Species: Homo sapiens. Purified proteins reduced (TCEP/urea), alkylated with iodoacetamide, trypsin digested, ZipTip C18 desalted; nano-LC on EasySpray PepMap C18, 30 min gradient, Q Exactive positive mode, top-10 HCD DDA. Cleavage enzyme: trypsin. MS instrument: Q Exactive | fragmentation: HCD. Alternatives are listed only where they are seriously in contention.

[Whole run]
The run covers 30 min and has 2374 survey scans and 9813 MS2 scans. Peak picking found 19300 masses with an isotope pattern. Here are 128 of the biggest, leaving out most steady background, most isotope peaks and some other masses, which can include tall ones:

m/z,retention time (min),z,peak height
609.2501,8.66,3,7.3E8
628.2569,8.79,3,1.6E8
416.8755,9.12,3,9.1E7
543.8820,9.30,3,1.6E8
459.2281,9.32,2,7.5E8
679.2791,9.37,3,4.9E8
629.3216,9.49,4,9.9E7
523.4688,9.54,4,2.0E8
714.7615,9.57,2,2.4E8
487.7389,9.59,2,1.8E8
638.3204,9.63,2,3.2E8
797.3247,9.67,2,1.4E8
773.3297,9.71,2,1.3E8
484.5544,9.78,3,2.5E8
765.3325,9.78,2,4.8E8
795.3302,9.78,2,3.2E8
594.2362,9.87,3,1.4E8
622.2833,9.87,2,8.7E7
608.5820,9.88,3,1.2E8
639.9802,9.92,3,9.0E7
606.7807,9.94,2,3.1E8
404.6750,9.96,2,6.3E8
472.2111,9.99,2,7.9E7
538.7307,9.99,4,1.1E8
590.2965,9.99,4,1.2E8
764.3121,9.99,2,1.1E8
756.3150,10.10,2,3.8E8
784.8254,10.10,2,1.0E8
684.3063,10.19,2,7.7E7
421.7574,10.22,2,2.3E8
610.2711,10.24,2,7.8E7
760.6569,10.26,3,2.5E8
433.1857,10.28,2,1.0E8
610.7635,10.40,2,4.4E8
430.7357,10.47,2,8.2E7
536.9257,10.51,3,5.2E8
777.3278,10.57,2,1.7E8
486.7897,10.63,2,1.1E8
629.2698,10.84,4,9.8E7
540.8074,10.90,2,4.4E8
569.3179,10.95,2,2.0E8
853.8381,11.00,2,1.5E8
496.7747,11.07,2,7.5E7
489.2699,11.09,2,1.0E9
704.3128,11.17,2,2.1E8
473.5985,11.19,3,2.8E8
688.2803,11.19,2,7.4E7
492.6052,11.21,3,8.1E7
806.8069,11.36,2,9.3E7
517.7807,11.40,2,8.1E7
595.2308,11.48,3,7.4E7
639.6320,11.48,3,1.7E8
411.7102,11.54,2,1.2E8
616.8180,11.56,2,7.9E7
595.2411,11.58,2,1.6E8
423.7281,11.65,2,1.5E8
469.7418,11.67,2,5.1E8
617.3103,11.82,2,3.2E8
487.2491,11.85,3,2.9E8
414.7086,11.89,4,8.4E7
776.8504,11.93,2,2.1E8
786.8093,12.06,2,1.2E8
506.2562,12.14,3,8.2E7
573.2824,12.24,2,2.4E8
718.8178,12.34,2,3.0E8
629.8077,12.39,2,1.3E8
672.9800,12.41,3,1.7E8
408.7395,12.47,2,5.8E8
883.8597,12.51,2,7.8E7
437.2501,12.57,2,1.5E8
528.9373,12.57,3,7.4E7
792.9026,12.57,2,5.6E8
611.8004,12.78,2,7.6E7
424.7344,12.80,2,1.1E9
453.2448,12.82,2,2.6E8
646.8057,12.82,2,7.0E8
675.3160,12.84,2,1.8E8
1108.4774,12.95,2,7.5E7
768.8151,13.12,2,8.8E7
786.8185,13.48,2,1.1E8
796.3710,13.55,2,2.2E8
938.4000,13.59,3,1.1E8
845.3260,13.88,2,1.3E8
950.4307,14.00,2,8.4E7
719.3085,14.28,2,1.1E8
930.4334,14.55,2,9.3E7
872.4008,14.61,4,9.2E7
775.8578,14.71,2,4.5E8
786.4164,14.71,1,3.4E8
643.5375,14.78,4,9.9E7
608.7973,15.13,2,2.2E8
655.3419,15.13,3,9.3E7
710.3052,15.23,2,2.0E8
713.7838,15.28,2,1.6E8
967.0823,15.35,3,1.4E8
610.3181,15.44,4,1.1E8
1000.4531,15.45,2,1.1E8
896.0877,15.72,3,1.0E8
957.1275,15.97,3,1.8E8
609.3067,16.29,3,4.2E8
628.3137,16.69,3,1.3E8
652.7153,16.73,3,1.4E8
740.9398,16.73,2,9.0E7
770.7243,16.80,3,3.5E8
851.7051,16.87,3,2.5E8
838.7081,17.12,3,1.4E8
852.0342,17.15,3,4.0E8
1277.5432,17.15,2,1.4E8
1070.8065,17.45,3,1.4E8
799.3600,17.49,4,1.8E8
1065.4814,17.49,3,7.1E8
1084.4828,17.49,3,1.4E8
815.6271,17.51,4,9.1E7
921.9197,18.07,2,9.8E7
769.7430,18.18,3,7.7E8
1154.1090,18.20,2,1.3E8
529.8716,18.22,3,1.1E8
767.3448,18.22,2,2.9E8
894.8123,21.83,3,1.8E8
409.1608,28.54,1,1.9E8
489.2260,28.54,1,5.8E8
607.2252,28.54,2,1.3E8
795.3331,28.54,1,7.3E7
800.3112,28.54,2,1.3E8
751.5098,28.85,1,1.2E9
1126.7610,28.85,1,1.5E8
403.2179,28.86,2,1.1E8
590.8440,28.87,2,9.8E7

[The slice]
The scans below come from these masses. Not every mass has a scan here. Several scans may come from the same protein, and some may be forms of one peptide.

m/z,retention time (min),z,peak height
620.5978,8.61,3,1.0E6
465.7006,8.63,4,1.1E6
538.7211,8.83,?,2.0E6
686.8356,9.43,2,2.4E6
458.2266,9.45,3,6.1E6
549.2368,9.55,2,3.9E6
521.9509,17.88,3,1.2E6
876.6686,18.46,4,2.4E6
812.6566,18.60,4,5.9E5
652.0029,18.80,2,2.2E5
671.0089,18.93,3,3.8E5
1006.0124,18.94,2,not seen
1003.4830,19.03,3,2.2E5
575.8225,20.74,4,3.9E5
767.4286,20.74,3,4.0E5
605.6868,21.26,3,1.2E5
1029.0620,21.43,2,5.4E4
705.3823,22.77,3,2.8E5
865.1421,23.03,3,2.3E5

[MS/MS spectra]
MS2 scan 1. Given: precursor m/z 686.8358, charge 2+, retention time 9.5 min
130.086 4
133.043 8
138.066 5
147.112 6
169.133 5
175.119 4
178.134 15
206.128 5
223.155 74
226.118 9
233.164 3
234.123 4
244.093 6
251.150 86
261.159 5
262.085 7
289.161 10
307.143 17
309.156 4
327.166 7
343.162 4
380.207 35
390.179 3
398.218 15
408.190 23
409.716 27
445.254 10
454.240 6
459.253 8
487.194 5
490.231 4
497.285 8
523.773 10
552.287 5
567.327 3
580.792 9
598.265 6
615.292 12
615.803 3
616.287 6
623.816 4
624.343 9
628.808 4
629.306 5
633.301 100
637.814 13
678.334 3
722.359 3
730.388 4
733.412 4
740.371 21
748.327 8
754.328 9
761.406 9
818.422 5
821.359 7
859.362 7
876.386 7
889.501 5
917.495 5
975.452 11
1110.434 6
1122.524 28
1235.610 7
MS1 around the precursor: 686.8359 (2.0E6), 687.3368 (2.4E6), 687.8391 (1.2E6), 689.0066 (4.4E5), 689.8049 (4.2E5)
Suggested sequence: HLFVQDPQTC[Carbamidomethyl]K [99%]
Fragment assignments: 633.301 y5, 251.150 b2, 223.155 a2, 380.207 b3-H2O, 1122.524 y9, 408.190 y3, 740.371 b6, 307.143 y2, 398.218 b3, 615.292 y5-H2O, 975.452 y8, 226.118 int. PQ, 497.285 b4, 133.043 imm(C(cam)), 748.327 y6, 1235.610 y10, 327.166 int. PQT, 859.362 y7-NH3, 262.085 int. TC[Carbamidomethyl], 876.386 y7, 244.093 int. QD, 147.112 y1, 261.159 int. LF, 487.194 int. PQTC[Carbamidomethyl], 490.231 int. FVQD, 309.156 int. PQT-H2O, 130.086 y1-NH3, 343.162 int. VQD, 722.359 b6-H2O, 390.179 y3-H2O, 233.164 int. LF-CO

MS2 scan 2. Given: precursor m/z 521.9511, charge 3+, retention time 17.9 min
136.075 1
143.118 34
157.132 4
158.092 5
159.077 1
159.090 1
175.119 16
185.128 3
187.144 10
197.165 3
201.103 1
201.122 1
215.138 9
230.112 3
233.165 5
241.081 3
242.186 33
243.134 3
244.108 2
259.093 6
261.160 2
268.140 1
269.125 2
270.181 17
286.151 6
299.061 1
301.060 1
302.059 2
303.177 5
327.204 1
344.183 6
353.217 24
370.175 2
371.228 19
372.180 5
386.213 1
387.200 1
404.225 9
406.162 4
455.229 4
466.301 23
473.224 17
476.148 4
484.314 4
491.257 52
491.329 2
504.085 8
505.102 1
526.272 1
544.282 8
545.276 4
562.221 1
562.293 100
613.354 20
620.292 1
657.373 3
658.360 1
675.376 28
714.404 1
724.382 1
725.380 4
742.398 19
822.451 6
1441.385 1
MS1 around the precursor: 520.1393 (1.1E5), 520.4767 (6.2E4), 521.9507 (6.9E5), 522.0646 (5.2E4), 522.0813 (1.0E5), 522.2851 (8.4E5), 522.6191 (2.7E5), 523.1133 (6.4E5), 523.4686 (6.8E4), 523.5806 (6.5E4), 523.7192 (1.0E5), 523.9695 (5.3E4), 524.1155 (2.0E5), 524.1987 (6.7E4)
Suggested sequence: [Carbamidomethyl]-LVTLEEFLASTQR [75%]; or other [25%]
Fragment assignments: 562.293 y5, 491.257 y4, 143.118 a1, 242.186 a2, 675.376 y6, 353.217 b3-H2O, 466.301 b4-H2O, 613.354 b5, 371.228 b3, 742.398 b6, 270.181 b2, 473.224 int. TLEE, 175.119 y1, 187.144 int. TL-CO, 215.138 int. TL, 404.225 y3, 544.282 y5-H2O, 344.183 int. TLE, 822.451 y7, 259.093 int. EE, 286.151 y2-NH3, 233.165 int. FL-CO, 303.177 y2, 158.092 y1-NH3, 406.162 int. EEF, 157.132 int. LA-CO, 484.314 b4, 185.128 int. LA, 241.081 int. EE-H2O, 657.373 y6-H2O, 243.134 int. LE, 230.112 int. TQ, 261.160 int. FL, 387.200 y3-NH3, 201.122 int. VT, 724.382 b6-H2O, 386.213 y3-H2O, 159.077 int. AS, 714.404 a6

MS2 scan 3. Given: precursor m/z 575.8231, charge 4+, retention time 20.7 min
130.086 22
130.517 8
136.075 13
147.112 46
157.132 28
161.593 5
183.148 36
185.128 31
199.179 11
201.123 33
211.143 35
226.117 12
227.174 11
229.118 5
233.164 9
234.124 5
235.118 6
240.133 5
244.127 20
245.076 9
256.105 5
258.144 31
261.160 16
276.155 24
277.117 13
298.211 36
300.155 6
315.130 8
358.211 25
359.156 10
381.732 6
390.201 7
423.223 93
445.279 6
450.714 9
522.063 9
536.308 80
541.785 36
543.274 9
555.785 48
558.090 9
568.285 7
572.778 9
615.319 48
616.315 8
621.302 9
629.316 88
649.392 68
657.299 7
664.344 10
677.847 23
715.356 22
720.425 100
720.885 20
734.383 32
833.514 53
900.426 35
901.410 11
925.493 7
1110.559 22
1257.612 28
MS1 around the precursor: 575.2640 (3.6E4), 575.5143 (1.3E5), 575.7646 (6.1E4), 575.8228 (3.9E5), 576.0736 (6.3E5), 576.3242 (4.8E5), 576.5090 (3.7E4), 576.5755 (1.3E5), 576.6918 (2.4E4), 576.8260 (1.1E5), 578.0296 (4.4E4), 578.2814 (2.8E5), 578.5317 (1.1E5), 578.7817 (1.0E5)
Suggested sequence: DKDAIYGHPLFPLLALIFEK [99%]
Fragment assignments: 720.425 y6, 423.223 y3, 629.316 b11²⁺, 536.308 y4, 649.392 y5, 833.514 y7, 555.785 b10²⁺, 147.112 y1, 183.148 int. PL-CO, 298.211 int. LLA, 211.143 int. PL, 900.426 b8, 734.383 b13²⁺, 258.144 y2-H2O, 185.128 int. AI, 1257.612 b11, 157.132 int. AI-CO, 358.211 int. PLF, 276.155 y2, 677.847 b12²⁺, 1110.559 b10, 130.086 y1-NH3, 244.127 b2, 261.160 int. LF, 277.117 int. FE, 136.075 imm(Y), 226.117 b2-H2O, 199.179 int. LL-CO, 227.174 int. LL, 359.156 b3, 543.274 b5, 233.164 int. LF-CO, 450.714 b8²⁺, 390.201 int. IFE, 445.279 int. ALIF, 235.118 int. HP, 300.155 int. DAI

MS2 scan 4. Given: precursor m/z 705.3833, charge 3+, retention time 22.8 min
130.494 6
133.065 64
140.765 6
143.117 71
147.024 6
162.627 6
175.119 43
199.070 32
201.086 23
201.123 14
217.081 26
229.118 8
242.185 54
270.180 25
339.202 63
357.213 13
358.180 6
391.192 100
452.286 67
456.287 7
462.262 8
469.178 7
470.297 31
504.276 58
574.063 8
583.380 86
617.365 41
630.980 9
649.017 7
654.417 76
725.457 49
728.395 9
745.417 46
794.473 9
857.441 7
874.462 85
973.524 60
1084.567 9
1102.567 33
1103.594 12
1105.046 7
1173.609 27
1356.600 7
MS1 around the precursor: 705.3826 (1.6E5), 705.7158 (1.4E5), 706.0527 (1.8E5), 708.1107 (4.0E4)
Suggested sequence: [Carbamidomethyl]-IVSLLAASEAEVEQLLSER [75%]; or other [25%]
Fragment assignments: 391.192 y3, 583.380 b5, 874.462 y7, 654.417 b6, 143.117 a1, 452.286 b4-H2O, 339.202 b3-H2O, 973.524 y8, 504.276 y4, 242.185 a2, 725.457 b7, 745.417 y6, 175.119 y1, 617.365 y5, 1102.567 y9, 199.070 int. SE-H2O, 470.297 b4, 1173.609 y10, 217.081 int. SE, 270.180 b2, 201.086 int. EA, 201.123 int. SL, 357.213 b3, 794.473 b8-H2O, 1084.567 y9-H2O, 728.395 y6-NH3, 229.118 int. EV, 857.441 y7-NH3

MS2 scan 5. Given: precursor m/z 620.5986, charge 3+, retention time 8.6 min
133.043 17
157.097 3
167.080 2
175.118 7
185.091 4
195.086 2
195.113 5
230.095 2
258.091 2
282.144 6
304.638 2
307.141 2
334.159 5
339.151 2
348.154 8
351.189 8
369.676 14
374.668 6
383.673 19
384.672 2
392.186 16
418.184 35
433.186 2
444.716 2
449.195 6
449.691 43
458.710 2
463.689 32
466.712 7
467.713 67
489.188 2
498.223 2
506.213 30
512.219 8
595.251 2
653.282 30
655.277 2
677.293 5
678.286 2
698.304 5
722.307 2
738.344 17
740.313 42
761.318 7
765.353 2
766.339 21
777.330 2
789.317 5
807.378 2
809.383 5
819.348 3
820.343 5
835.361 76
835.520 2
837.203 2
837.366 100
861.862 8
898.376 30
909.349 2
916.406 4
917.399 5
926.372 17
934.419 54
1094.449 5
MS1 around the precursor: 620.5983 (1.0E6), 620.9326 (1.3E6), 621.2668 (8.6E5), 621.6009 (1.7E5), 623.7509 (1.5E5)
Suggested sequence: HGRPC[Carbamidomethyl]SAC[Carbamidomethyl]PPSFGGGC[Carbamidomethyl]R [99%]
Fragment assignments: 837.366 y8, 467.713 y9²⁺, 934.419 y9, 740.313 y7, 463.689 b8²⁺, 898.376 a8, 653.282 y6, 506.213 y5, 766.339 b7, 383.673 b7²⁺, 133.043 imm(C(cam)), 738.344 a7, 926.372 b8, 351.189 b3, 861.862 y16²⁺, 348.154 b6²⁺, 512.219 b9²⁺, 175.118 y1, 374.668 b7-H2O²⁺, 282.144 int. PPS, 449.195 y4, 334.159 b3-NH3, 195.113 int. PP, 677.293 b6-H2O, 917.399 y9-NH3, 820.343 y8-NH3, 1094.449 y10, 916.406 y9-H2O, 185.091 int. PS, 157.097 int. PS-CO, 819.348 y8-H2O, 230.095 int. PC[Carbamidomethyl]-CO, 258.091 int. PC[Carbamidomethyl], 489.188 y5-NH3, 458.710 y9-H2O²⁺, 195.086 b2, 167.080 int. PS-H2O, 909.349 b8-NH3, 595.251 b11-H2O²⁺, 304.638 b5²⁺, 339.151 b6-H2O²⁺, 722.307 y7-H2O

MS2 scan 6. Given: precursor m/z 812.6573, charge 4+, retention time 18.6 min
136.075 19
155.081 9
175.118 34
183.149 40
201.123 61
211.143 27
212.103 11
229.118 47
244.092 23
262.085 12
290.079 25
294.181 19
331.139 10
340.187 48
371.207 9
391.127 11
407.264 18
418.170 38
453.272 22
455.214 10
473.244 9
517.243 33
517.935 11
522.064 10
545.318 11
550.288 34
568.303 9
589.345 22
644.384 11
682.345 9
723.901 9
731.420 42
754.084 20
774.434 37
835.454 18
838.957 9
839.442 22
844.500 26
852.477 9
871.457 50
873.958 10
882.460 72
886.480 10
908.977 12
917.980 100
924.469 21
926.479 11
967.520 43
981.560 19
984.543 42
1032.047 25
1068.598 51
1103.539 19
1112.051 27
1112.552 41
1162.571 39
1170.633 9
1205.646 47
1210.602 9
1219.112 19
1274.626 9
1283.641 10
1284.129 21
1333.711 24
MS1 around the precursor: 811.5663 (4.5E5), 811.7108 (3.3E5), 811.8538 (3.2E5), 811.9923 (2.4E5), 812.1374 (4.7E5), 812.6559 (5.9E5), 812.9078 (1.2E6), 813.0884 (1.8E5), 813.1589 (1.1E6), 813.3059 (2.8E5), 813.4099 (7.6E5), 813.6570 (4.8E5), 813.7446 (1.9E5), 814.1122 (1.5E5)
Suggested sequence: VEQDPLELTC[Carbamidomethyl]EVASETIQHSHLSVAWLR [99%]
Fragment assignments: 917.980 y16²⁺, 882.460 y15²⁺, 201.123 a2, 1068.598 y9, 340.187 int. PLE, 1205.646 y10, 229.118 b2, 967.520 y17²⁺, 731.420 y6, 1112.552 y19²⁺+i, 183.149 int. PL-CO, 1162.571 y20²⁺, 774.434 y13²⁺, 175.118 y1, 211.143 int. PL, 1112.051 y19²⁺, 844.500 y7, 290.079 int. C[Carbamidomethyl]E, 1032.047 y18²⁺, 1333.711 y11, 244.092 int. QD, 453.272 int. PLEL, 924.469 b8, 981.560 y8, 1103.539 y19-NH3²⁺, 1219.112 y21²⁺, 262.085 int. TC[Carbamidomethyl], 908.977 y16-H2O²⁺, 644.384 y5, 391.127 int. TC[Carbamidomethyl]E, 545.318 y4, 455.214 int. DPLE, 1283.641 y22²⁺, 873.958 y15-NH3²⁺, 682.345 b6, 1210.602 y21-NH3²⁺, 723.901 y12²⁺, 371.207 int. AWL, 838.957 y14²⁺, 1274.626 y22-H2O²⁺

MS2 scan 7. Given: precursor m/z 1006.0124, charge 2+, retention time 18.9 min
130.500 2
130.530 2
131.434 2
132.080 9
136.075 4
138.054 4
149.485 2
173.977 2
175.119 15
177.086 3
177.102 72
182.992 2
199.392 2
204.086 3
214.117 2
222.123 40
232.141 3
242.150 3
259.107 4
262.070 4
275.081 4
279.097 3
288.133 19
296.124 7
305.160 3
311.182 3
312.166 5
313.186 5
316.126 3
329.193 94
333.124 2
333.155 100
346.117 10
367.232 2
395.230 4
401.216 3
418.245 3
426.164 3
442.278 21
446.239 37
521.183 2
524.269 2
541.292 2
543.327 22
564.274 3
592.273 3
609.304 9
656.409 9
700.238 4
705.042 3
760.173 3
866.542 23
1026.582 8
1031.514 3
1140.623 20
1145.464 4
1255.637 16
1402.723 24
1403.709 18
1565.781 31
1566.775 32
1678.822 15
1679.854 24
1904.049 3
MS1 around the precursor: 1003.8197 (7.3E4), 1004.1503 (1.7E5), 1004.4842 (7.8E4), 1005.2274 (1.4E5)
Suggested sequence: [Carbamidomethyl]-FQIYFDNC[Carbamidomethyl]PLLTIPGR [70%]; or other [30%]
Fragment assignments: 333.155 b2, 329.193 y3, 177.102 a1, 446.239 b3, 1566.775 y13+i, 1565.781 y13, 1402.723 y12, 866.542 y8, 543.327 y5, 442.278 y4, 1140.623 y10, 1255.637 y11, 175.119 y1, 609.304 b4, 656.409 y6, 1026.582 y9, 312.166 y3-NH3, 136.075 imm(Y), 275.081 int. NC[Carbamidomethyl], 1145.464 b8, 305.160 a2, 311.182 y3-H2O, 426.164 int. YFD, 418.245 a3, 242.150 int. QI, 592.273 b4-NH3, 232.141 y2, 316.126 b2-NH3

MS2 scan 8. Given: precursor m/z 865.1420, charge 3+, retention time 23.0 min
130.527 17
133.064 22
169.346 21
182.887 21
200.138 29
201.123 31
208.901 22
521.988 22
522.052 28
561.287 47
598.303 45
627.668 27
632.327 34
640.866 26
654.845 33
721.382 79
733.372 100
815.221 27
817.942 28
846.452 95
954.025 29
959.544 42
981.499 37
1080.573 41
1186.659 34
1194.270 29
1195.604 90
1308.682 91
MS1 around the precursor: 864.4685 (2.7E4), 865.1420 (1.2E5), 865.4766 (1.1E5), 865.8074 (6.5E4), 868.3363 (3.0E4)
Suggested sequence: no reliable match

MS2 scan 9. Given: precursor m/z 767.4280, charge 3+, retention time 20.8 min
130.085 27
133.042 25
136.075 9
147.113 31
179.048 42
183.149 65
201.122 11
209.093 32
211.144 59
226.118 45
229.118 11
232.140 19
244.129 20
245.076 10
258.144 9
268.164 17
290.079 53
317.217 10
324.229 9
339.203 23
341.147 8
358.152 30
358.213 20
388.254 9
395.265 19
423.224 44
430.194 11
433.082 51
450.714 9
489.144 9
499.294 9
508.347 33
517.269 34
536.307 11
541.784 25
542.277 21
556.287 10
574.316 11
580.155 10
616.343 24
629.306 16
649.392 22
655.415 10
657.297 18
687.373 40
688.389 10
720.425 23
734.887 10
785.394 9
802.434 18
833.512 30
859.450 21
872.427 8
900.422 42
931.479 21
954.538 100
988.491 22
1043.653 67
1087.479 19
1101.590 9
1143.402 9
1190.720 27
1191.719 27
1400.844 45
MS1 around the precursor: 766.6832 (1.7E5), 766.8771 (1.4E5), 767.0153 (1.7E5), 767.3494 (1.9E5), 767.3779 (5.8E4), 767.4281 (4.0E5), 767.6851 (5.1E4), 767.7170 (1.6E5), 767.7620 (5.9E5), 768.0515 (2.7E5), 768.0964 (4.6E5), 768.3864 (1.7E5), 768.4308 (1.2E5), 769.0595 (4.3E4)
Same neutral mass as scan 3, in a different charge state and at about the same time. Recurring here: that scan's b8, b8²⁺, y1, y3, y4, y5, y6 and y7.
Suggested sequence: DKDAIYGHPLFPLLALIFEK [99%]
Fragment assignments: 1043.653 y9, 1400.844 y12, 226.118 b2-H2O, 423.224 y3, 900.422 b8, 508.347 int. PLLAL, 147.113 y1, 358.152 int. YGH, 833.512 y7, 1191.719 y10+i, 130.085 y1-NH3, 1190.720 y10, 720.425 y6, 649.392 y5, 358.213 int. PLF, 244.129 b2, 395.265 int. PLLA, 536.307 y4, 430.194 b4, 136.075 imm(Y), 450.714 b8²⁺, 258.144 y2-H2O, 324.229 int. PLL, 341.147 b3-H2O, 872.427 a8

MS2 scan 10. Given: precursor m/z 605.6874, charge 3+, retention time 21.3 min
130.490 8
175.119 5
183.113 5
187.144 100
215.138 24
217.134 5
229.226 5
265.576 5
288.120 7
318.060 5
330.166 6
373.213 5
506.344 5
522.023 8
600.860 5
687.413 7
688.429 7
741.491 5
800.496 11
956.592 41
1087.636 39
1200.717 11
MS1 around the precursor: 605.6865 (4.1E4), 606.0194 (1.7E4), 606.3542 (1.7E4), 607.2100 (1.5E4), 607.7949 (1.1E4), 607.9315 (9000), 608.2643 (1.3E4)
Suggested sequence: TLATDILMGVLK[Carbamidomethyl]EVVR [30%]; or TLATDILMGVLKE[Carbamidomethyl]VVR [10%]; or other [60%]
The fragments leave the site open.
Fragment assignments, assuming the first: 187.144 a2, 956.592 y8, 1087.636 y9, 215.138 b2, 1200.717 y10, 800.496 y6, 288.120 int. ATD, 687.413 y5, 330.166 int. TDI, 175.119 y1, 600.860 y10²⁺

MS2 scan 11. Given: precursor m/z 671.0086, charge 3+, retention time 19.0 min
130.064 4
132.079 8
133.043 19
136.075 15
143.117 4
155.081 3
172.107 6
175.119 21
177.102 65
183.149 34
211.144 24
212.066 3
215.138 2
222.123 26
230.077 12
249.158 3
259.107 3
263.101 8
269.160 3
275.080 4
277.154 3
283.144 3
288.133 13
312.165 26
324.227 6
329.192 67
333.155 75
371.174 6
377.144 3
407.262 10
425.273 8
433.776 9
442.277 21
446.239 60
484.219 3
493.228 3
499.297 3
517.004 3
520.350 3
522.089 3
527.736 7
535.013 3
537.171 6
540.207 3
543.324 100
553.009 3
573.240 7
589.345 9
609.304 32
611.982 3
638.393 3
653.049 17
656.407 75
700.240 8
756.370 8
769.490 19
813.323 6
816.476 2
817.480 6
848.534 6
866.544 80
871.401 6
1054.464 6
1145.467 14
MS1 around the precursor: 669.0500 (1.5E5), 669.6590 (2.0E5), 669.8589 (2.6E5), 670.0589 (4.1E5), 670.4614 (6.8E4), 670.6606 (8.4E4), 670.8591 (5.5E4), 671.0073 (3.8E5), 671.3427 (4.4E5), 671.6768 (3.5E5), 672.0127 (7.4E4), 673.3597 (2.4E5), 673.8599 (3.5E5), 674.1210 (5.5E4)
Suggested sequence: [Carbamidomethyl]-FQIYFDNC[Carbamidomethyl]PLLTIPGR [75%]; or other [25%]
Fragment assignments: 543.324 y5, 866.544 y8, 333.155 b2, 656.407 y6, 329.192 y3, 177.102 a1, 446.239 b3, 183.149 int. PL-CO, 609.304 b4, 312.165 y3-NH3, 211.144 int. PL, 442.277 y4, 175.119 y1, 769.490 y7, 133.043 imm(C(cam)), 136.075 imm(Y), 1145.467 b8, 230.077 int. DN, 433.776 y8²⁺, 263.101 int. FD, 425.273 int. PLLT, 756.370 b5, 848.534 y8-H2O, 871.401 b6, 371.174 int. C[Carbamidomethyl]PL, 324.227 int. PLL, 275.080 int. NC[Carbamidomethyl], 540.207 int. YFDN, 377.144 int. FDN, 277.154 int. IY, 155.081 int. PG, 638.393 y6-H2O, 249.158 int. IY-CO, 215.138 int. LT

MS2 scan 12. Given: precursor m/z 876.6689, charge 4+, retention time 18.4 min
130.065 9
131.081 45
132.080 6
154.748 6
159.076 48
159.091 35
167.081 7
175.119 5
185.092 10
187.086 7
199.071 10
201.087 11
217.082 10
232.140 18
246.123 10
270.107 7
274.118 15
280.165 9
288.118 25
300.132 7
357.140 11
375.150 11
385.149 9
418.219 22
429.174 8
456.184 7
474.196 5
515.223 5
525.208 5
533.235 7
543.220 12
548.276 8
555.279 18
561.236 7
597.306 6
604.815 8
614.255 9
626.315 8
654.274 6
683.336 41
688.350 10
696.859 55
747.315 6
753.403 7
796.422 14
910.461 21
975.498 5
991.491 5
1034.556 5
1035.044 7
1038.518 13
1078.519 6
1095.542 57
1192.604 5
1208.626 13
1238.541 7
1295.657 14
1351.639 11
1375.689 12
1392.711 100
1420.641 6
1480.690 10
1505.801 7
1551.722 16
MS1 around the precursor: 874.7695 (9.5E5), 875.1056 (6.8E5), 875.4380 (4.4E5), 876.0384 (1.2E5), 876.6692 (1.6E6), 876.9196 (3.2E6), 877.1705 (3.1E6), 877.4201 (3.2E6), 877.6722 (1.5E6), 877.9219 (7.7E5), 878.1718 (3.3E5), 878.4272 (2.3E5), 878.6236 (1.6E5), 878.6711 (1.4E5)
Suggested sequence: SAESWAESC[Carbamidomethyl]LWEHGPASLLPSIGQNLGAHWGR [99%]
Fragment assignments: 1392.711 y13, 1095.542 y10, 696.859 y13²⁺, 159.076 b2, 131.081 a2, 683.336 y6, 159.091 imm(W), 288.118 b3, 418.219 y3, 910.461 y8, 555.279 y4, 232.140 y2, 274.118 int. SW, 796.422 y7, 1295.657 y12, 1208.626 y11, 1038.518 y9, 543.220 b5-H2O, 1375.689 y13-NH3, 357.140 b4-H2O, 201.087 int. AE, 375.150 b4, 688.350 y13-NH3²⁺, 217.082 int. ES, 185.092 int. PS, 199.071 int. ES-H2O, 246.123 int. SW-CO, 614.255 b6-H2O, 548.276 y10²⁺, 604.815 y11²⁺, 626.315 y5, 167.081 int. PS-H2O, 753.403 y14²⁺, 300.132 int. GQN, 1505.801 y14, 270.107 b3-H2O, 1078.519 y10-NH3, 175.119 y1, 474.196 int. AESW

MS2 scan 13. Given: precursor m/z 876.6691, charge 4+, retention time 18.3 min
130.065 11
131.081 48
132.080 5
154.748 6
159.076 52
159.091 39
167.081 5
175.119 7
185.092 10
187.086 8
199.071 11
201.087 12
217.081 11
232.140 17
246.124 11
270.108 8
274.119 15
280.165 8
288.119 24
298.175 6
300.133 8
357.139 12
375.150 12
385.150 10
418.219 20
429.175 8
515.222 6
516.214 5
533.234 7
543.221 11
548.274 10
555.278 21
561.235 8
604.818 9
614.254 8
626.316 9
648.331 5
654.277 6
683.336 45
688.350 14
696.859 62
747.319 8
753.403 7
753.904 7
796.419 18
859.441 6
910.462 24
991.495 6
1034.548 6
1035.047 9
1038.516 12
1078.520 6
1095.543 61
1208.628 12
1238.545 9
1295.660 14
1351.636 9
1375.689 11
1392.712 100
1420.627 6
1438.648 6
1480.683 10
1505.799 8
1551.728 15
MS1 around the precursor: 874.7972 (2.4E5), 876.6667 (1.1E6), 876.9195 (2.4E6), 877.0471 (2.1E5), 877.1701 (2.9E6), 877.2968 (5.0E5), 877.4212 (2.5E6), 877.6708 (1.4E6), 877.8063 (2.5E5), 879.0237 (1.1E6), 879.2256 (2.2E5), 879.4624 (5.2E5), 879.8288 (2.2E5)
The same precursor as scan 12 and at about the same time. The peaks in common include scan 12's y10²⁺, y11, y11²⁺, y12, y13, y13²⁺, y14 and y14²⁺.
Suggested sequence: SAESWAESC[Carbamidomethyl]LWEHGPASLLPSIGQNLGAHWGR [99%]
Fragment assignments: 1392.712 y13, 696.859 y13²⁺, 1095.543 y10, 159.076 b2, 131.081 a2, 683.336 y6, 159.091 imm(W), 910.462 y8, 288.119 b3, 555.278 y4, 418.219 y3, 796.419 y7, 232.140 y2, 274.119 int. SW, 1295.660 y12, 688.350 y13-NH3²⁺, 1038.516 y9, 201.087 int. AE, 357.139 b4-H2O, 375.150 b4, 1208.628 y11, 1375.689 y13-NH3, 217.081 int. ES, 246.124 int. SW-CO, 543.221 b5-H2O, 199.071 int. ES-H2O, 185.092 int. PS, 548.274 y10²⁺, 626.316 y5, 1035.047 y20²⁺+i, 604.818 y11²⁺, 280.165 int. LPS-H2O, 614.254 b6-H2O, 270.108 b3-H2O, 1505.799 y14, 753.904 y14²⁺+i, 175.119 y1, 753.403 y14²⁺, 1034.548 y20²⁺, 298.175 int. LPS, 1078.520 y10-NH3, 167.081 int. PS-H2O, 648.331 y12²⁺

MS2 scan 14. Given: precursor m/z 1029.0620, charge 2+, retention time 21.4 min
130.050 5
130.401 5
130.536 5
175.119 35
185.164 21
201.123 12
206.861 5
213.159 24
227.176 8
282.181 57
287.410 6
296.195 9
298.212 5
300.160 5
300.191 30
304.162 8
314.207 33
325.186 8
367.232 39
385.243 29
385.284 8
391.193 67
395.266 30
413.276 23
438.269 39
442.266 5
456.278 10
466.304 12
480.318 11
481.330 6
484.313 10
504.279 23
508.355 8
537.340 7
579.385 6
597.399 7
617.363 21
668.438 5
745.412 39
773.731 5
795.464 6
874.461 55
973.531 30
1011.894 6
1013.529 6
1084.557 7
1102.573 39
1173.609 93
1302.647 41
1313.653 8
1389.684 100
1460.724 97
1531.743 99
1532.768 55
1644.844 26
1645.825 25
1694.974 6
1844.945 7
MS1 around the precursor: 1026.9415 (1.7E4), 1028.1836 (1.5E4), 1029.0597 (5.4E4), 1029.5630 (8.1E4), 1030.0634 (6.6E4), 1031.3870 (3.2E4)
Suggested sequence: IVSLLAASEAEVEQLLSER [99%]
Fragment assignments: 1389.684 y12, 1531.743 y14, 1460.724 y13, 1173.609 y10, 391.193 y3, 282.181 b3-H2O, 874.461 y7, 1302.647 y11, 745.412 y6, 1102.573 y9, 175.119 y1, 314.207 int. SLL, 300.191 b3, 395.266 b4-H2O, 973.531 y8, 385.243 int. SLLA, 1644.844 y15, 213.159 b2, 504.279 y4, 413.276 b4, 185.164 a2, 617.363 y5, 201.123 int. SL, 296.195 int. SLL-H2O, 508.355 b5-H2O, 304.162 y2, 227.176 int. LL, 1844.945 y17, 1084.557 y9-H2O, 597.399 b6, 579.385 b6-H2O, 298.212 int. LLA, 668.438 b7, 442.266 int. QLLS

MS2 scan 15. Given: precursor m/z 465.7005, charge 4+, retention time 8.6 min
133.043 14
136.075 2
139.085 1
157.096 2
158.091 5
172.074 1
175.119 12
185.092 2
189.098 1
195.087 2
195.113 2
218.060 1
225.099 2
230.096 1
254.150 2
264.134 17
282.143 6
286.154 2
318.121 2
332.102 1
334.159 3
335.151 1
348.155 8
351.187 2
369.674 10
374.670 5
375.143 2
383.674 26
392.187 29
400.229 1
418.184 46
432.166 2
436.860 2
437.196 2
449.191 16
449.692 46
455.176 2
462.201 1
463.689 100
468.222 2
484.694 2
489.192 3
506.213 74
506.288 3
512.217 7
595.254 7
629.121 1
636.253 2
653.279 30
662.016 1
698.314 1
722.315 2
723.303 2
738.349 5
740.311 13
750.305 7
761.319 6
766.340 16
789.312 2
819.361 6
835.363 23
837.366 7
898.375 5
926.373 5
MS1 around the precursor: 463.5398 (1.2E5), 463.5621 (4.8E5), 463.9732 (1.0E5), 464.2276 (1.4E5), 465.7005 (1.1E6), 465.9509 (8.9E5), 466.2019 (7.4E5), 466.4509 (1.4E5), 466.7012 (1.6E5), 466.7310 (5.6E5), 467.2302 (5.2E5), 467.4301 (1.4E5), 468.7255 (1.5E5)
Same neutral mass as scan 5, at another charge and at about the same time. Shared peaks include scan 5's b8²⁺, b9²⁺, y1, y4, y5, y6, y7 and y8.
Suggested sequence: HGRPC[Carbamidomethyl]SAC[Carbamidomethyl]PPSFGGGC[Carbamidomethyl]R [99%]
Fragment assignments: 463.689 b8²⁺, 506.213 y5, 653.279 y6, 383.674 b7²⁺, 264.134 int. PPS-H2O, 449.191 y4, 766.340 b7, 133.043 imm(C(cam)), 740.311 y7, 175.119 y1, 348.155 b6²⁺, 837.366 y8, 595.254 b11-H2O²⁺, 512.217 b9²⁺, 819.361 y8-H2O, 282.143 int. PPS, 898.375 a8, 738.349 a7, 374.670 b7-H2O²⁺, 926.373 b8, 158.091 y1-NH3, 334.159 b3-NH3, 489.192 y5-NH3, 318.121 y2-NH3, 195.113 int. PP, 455.176 b8-NH3²⁺, 195.087 b2, 157.096 int. PS-CO, 432.166 y4-NH3, 375.143 y3-NH3, 636.253 y6-NH3, 351.187 b3, 185.092 int. PS, 225.099 y4²⁺, 335.151 y2, 218.060 int. GC[Carbamidomethyl], 332.102 int. GGGC[Carbamidomethyl]

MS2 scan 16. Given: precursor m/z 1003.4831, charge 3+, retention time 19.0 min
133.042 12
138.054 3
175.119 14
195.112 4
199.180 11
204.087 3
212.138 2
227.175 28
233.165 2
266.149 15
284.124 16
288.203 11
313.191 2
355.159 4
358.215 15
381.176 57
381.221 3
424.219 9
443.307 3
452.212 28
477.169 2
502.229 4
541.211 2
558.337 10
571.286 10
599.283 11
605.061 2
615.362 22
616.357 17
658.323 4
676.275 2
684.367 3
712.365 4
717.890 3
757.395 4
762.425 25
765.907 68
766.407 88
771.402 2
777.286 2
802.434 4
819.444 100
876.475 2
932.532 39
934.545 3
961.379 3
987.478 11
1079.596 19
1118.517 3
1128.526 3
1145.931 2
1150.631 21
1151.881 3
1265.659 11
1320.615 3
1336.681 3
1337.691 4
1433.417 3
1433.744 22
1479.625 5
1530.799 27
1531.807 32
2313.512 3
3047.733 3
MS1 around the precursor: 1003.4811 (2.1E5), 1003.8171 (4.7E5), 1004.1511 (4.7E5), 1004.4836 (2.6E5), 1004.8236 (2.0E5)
Suggested sequence: IIMIGDGATDMEAC[Carbamidomethyl]PPADAFIGFGGNVIR [99%]
Fragment assignments: 819.444 y8, 766.407 y15²⁺+i, 765.907 y15²⁺, 381.176 int. PPAD, 932.532 y9, 1531.807 y15+i, 227.175 b2, 452.212 int. PPADA, 1530.799 y15, 762.425 y7, 615.362 y6, 1433.744 y14, 1150.631 y11, 1079.596 y10, 284.124 int. PAD, 358.215 b3, 266.149 int. PPA, 175.119 y1, 133.042 imm(C(cam)), 1265.659 y12, 288.203 y2, 199.180 a2, 987.478 b10, 599.283 int. PPADAF, 558.337 y5, 757.395 y15-NH3²⁺, 355.159 int. PADA, 195.112 int. PP, 802.434 y8-NH3, 1337.691 y13+i, 502.229 int. PADAF, 1118.517 b11, 1336.681 y13, 771.402 b8

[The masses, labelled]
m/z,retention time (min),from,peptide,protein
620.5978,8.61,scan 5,HGRPC[Carbamidomethyl]SAC[Carbamidomethyl]PPSFGGGC[Carbamidomethyl]R,CRISPLD1
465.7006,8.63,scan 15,HGRPC[Carbamidomethyl]SAC[Carbamidomethyl]PPSFGGGC[Carbamidomethyl]R,CRISPLD1
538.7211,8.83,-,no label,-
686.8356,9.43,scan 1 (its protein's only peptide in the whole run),HLFVQDPQTC[Carbamidomethyl]K,VEGFA (rests on one peptide)
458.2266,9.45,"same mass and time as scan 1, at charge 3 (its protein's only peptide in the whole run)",HLFVQDPQTC[Carbamidomethyl]K,VEGFA (rests on one peptide)
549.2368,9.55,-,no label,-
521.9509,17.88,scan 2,[Carbamidomethyl]-LVTLEEFLASTQR (uncertain),"NUCB1, if the peptide is right"
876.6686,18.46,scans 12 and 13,SAESWAESC[Carbamidomethyl]LWEHGPASLLPSIGQNLGAHWGR,CRISPLD1
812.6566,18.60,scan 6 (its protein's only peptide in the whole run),VEQDPLELTC[Carbamidomethyl]EVASETIQHSHLSVAWLR,IGSF3 (rests on one peptide)
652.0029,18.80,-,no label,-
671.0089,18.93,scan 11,[Carbamidomethyl]-FQIYFDNC[Carbamidomethyl]PLLTIPGR (uncertain),"DHX15, if the peptide is right"
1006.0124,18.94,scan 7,[Carbamidomethyl]-FQIYFDNC[Carbamidomethyl]PLLTIPGR (uncertain),"DHX15, if the peptide is right"
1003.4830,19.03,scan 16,IIMIGDGATDMEAC[Carbamidomethyl]PPADAFIGFGGNVIR,PSPH
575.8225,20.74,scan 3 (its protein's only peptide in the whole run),DKDAIYGHPLFPLLALIFEK,MEIS1 (rests on one peptide)
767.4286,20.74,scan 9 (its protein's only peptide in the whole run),DKDAIYGHPLFPLLALIFEK,MEIS1 (rests on one peptide)
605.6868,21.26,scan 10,TLATDILMGVLK[Carbamidomethyl]EVVR (only a guess),"DHX15, if the peptide is right"
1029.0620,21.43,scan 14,IVSLLAASEAEVEQLLSER,LGMN
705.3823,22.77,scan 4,[Carbamidomethyl]-IVSLLAASEAEVEQLLSER (uncertain),"LGMN, if the peptide is right"
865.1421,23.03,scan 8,no label,-

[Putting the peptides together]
- Scans 5, 12, 13 and 15: 2 peptides of Cysteine-rich secretory protein LCCL domain-containing 1 (CRISPLD1, Q9H336). These scans cover residues 95-126 and 220-236 of its 500 residues.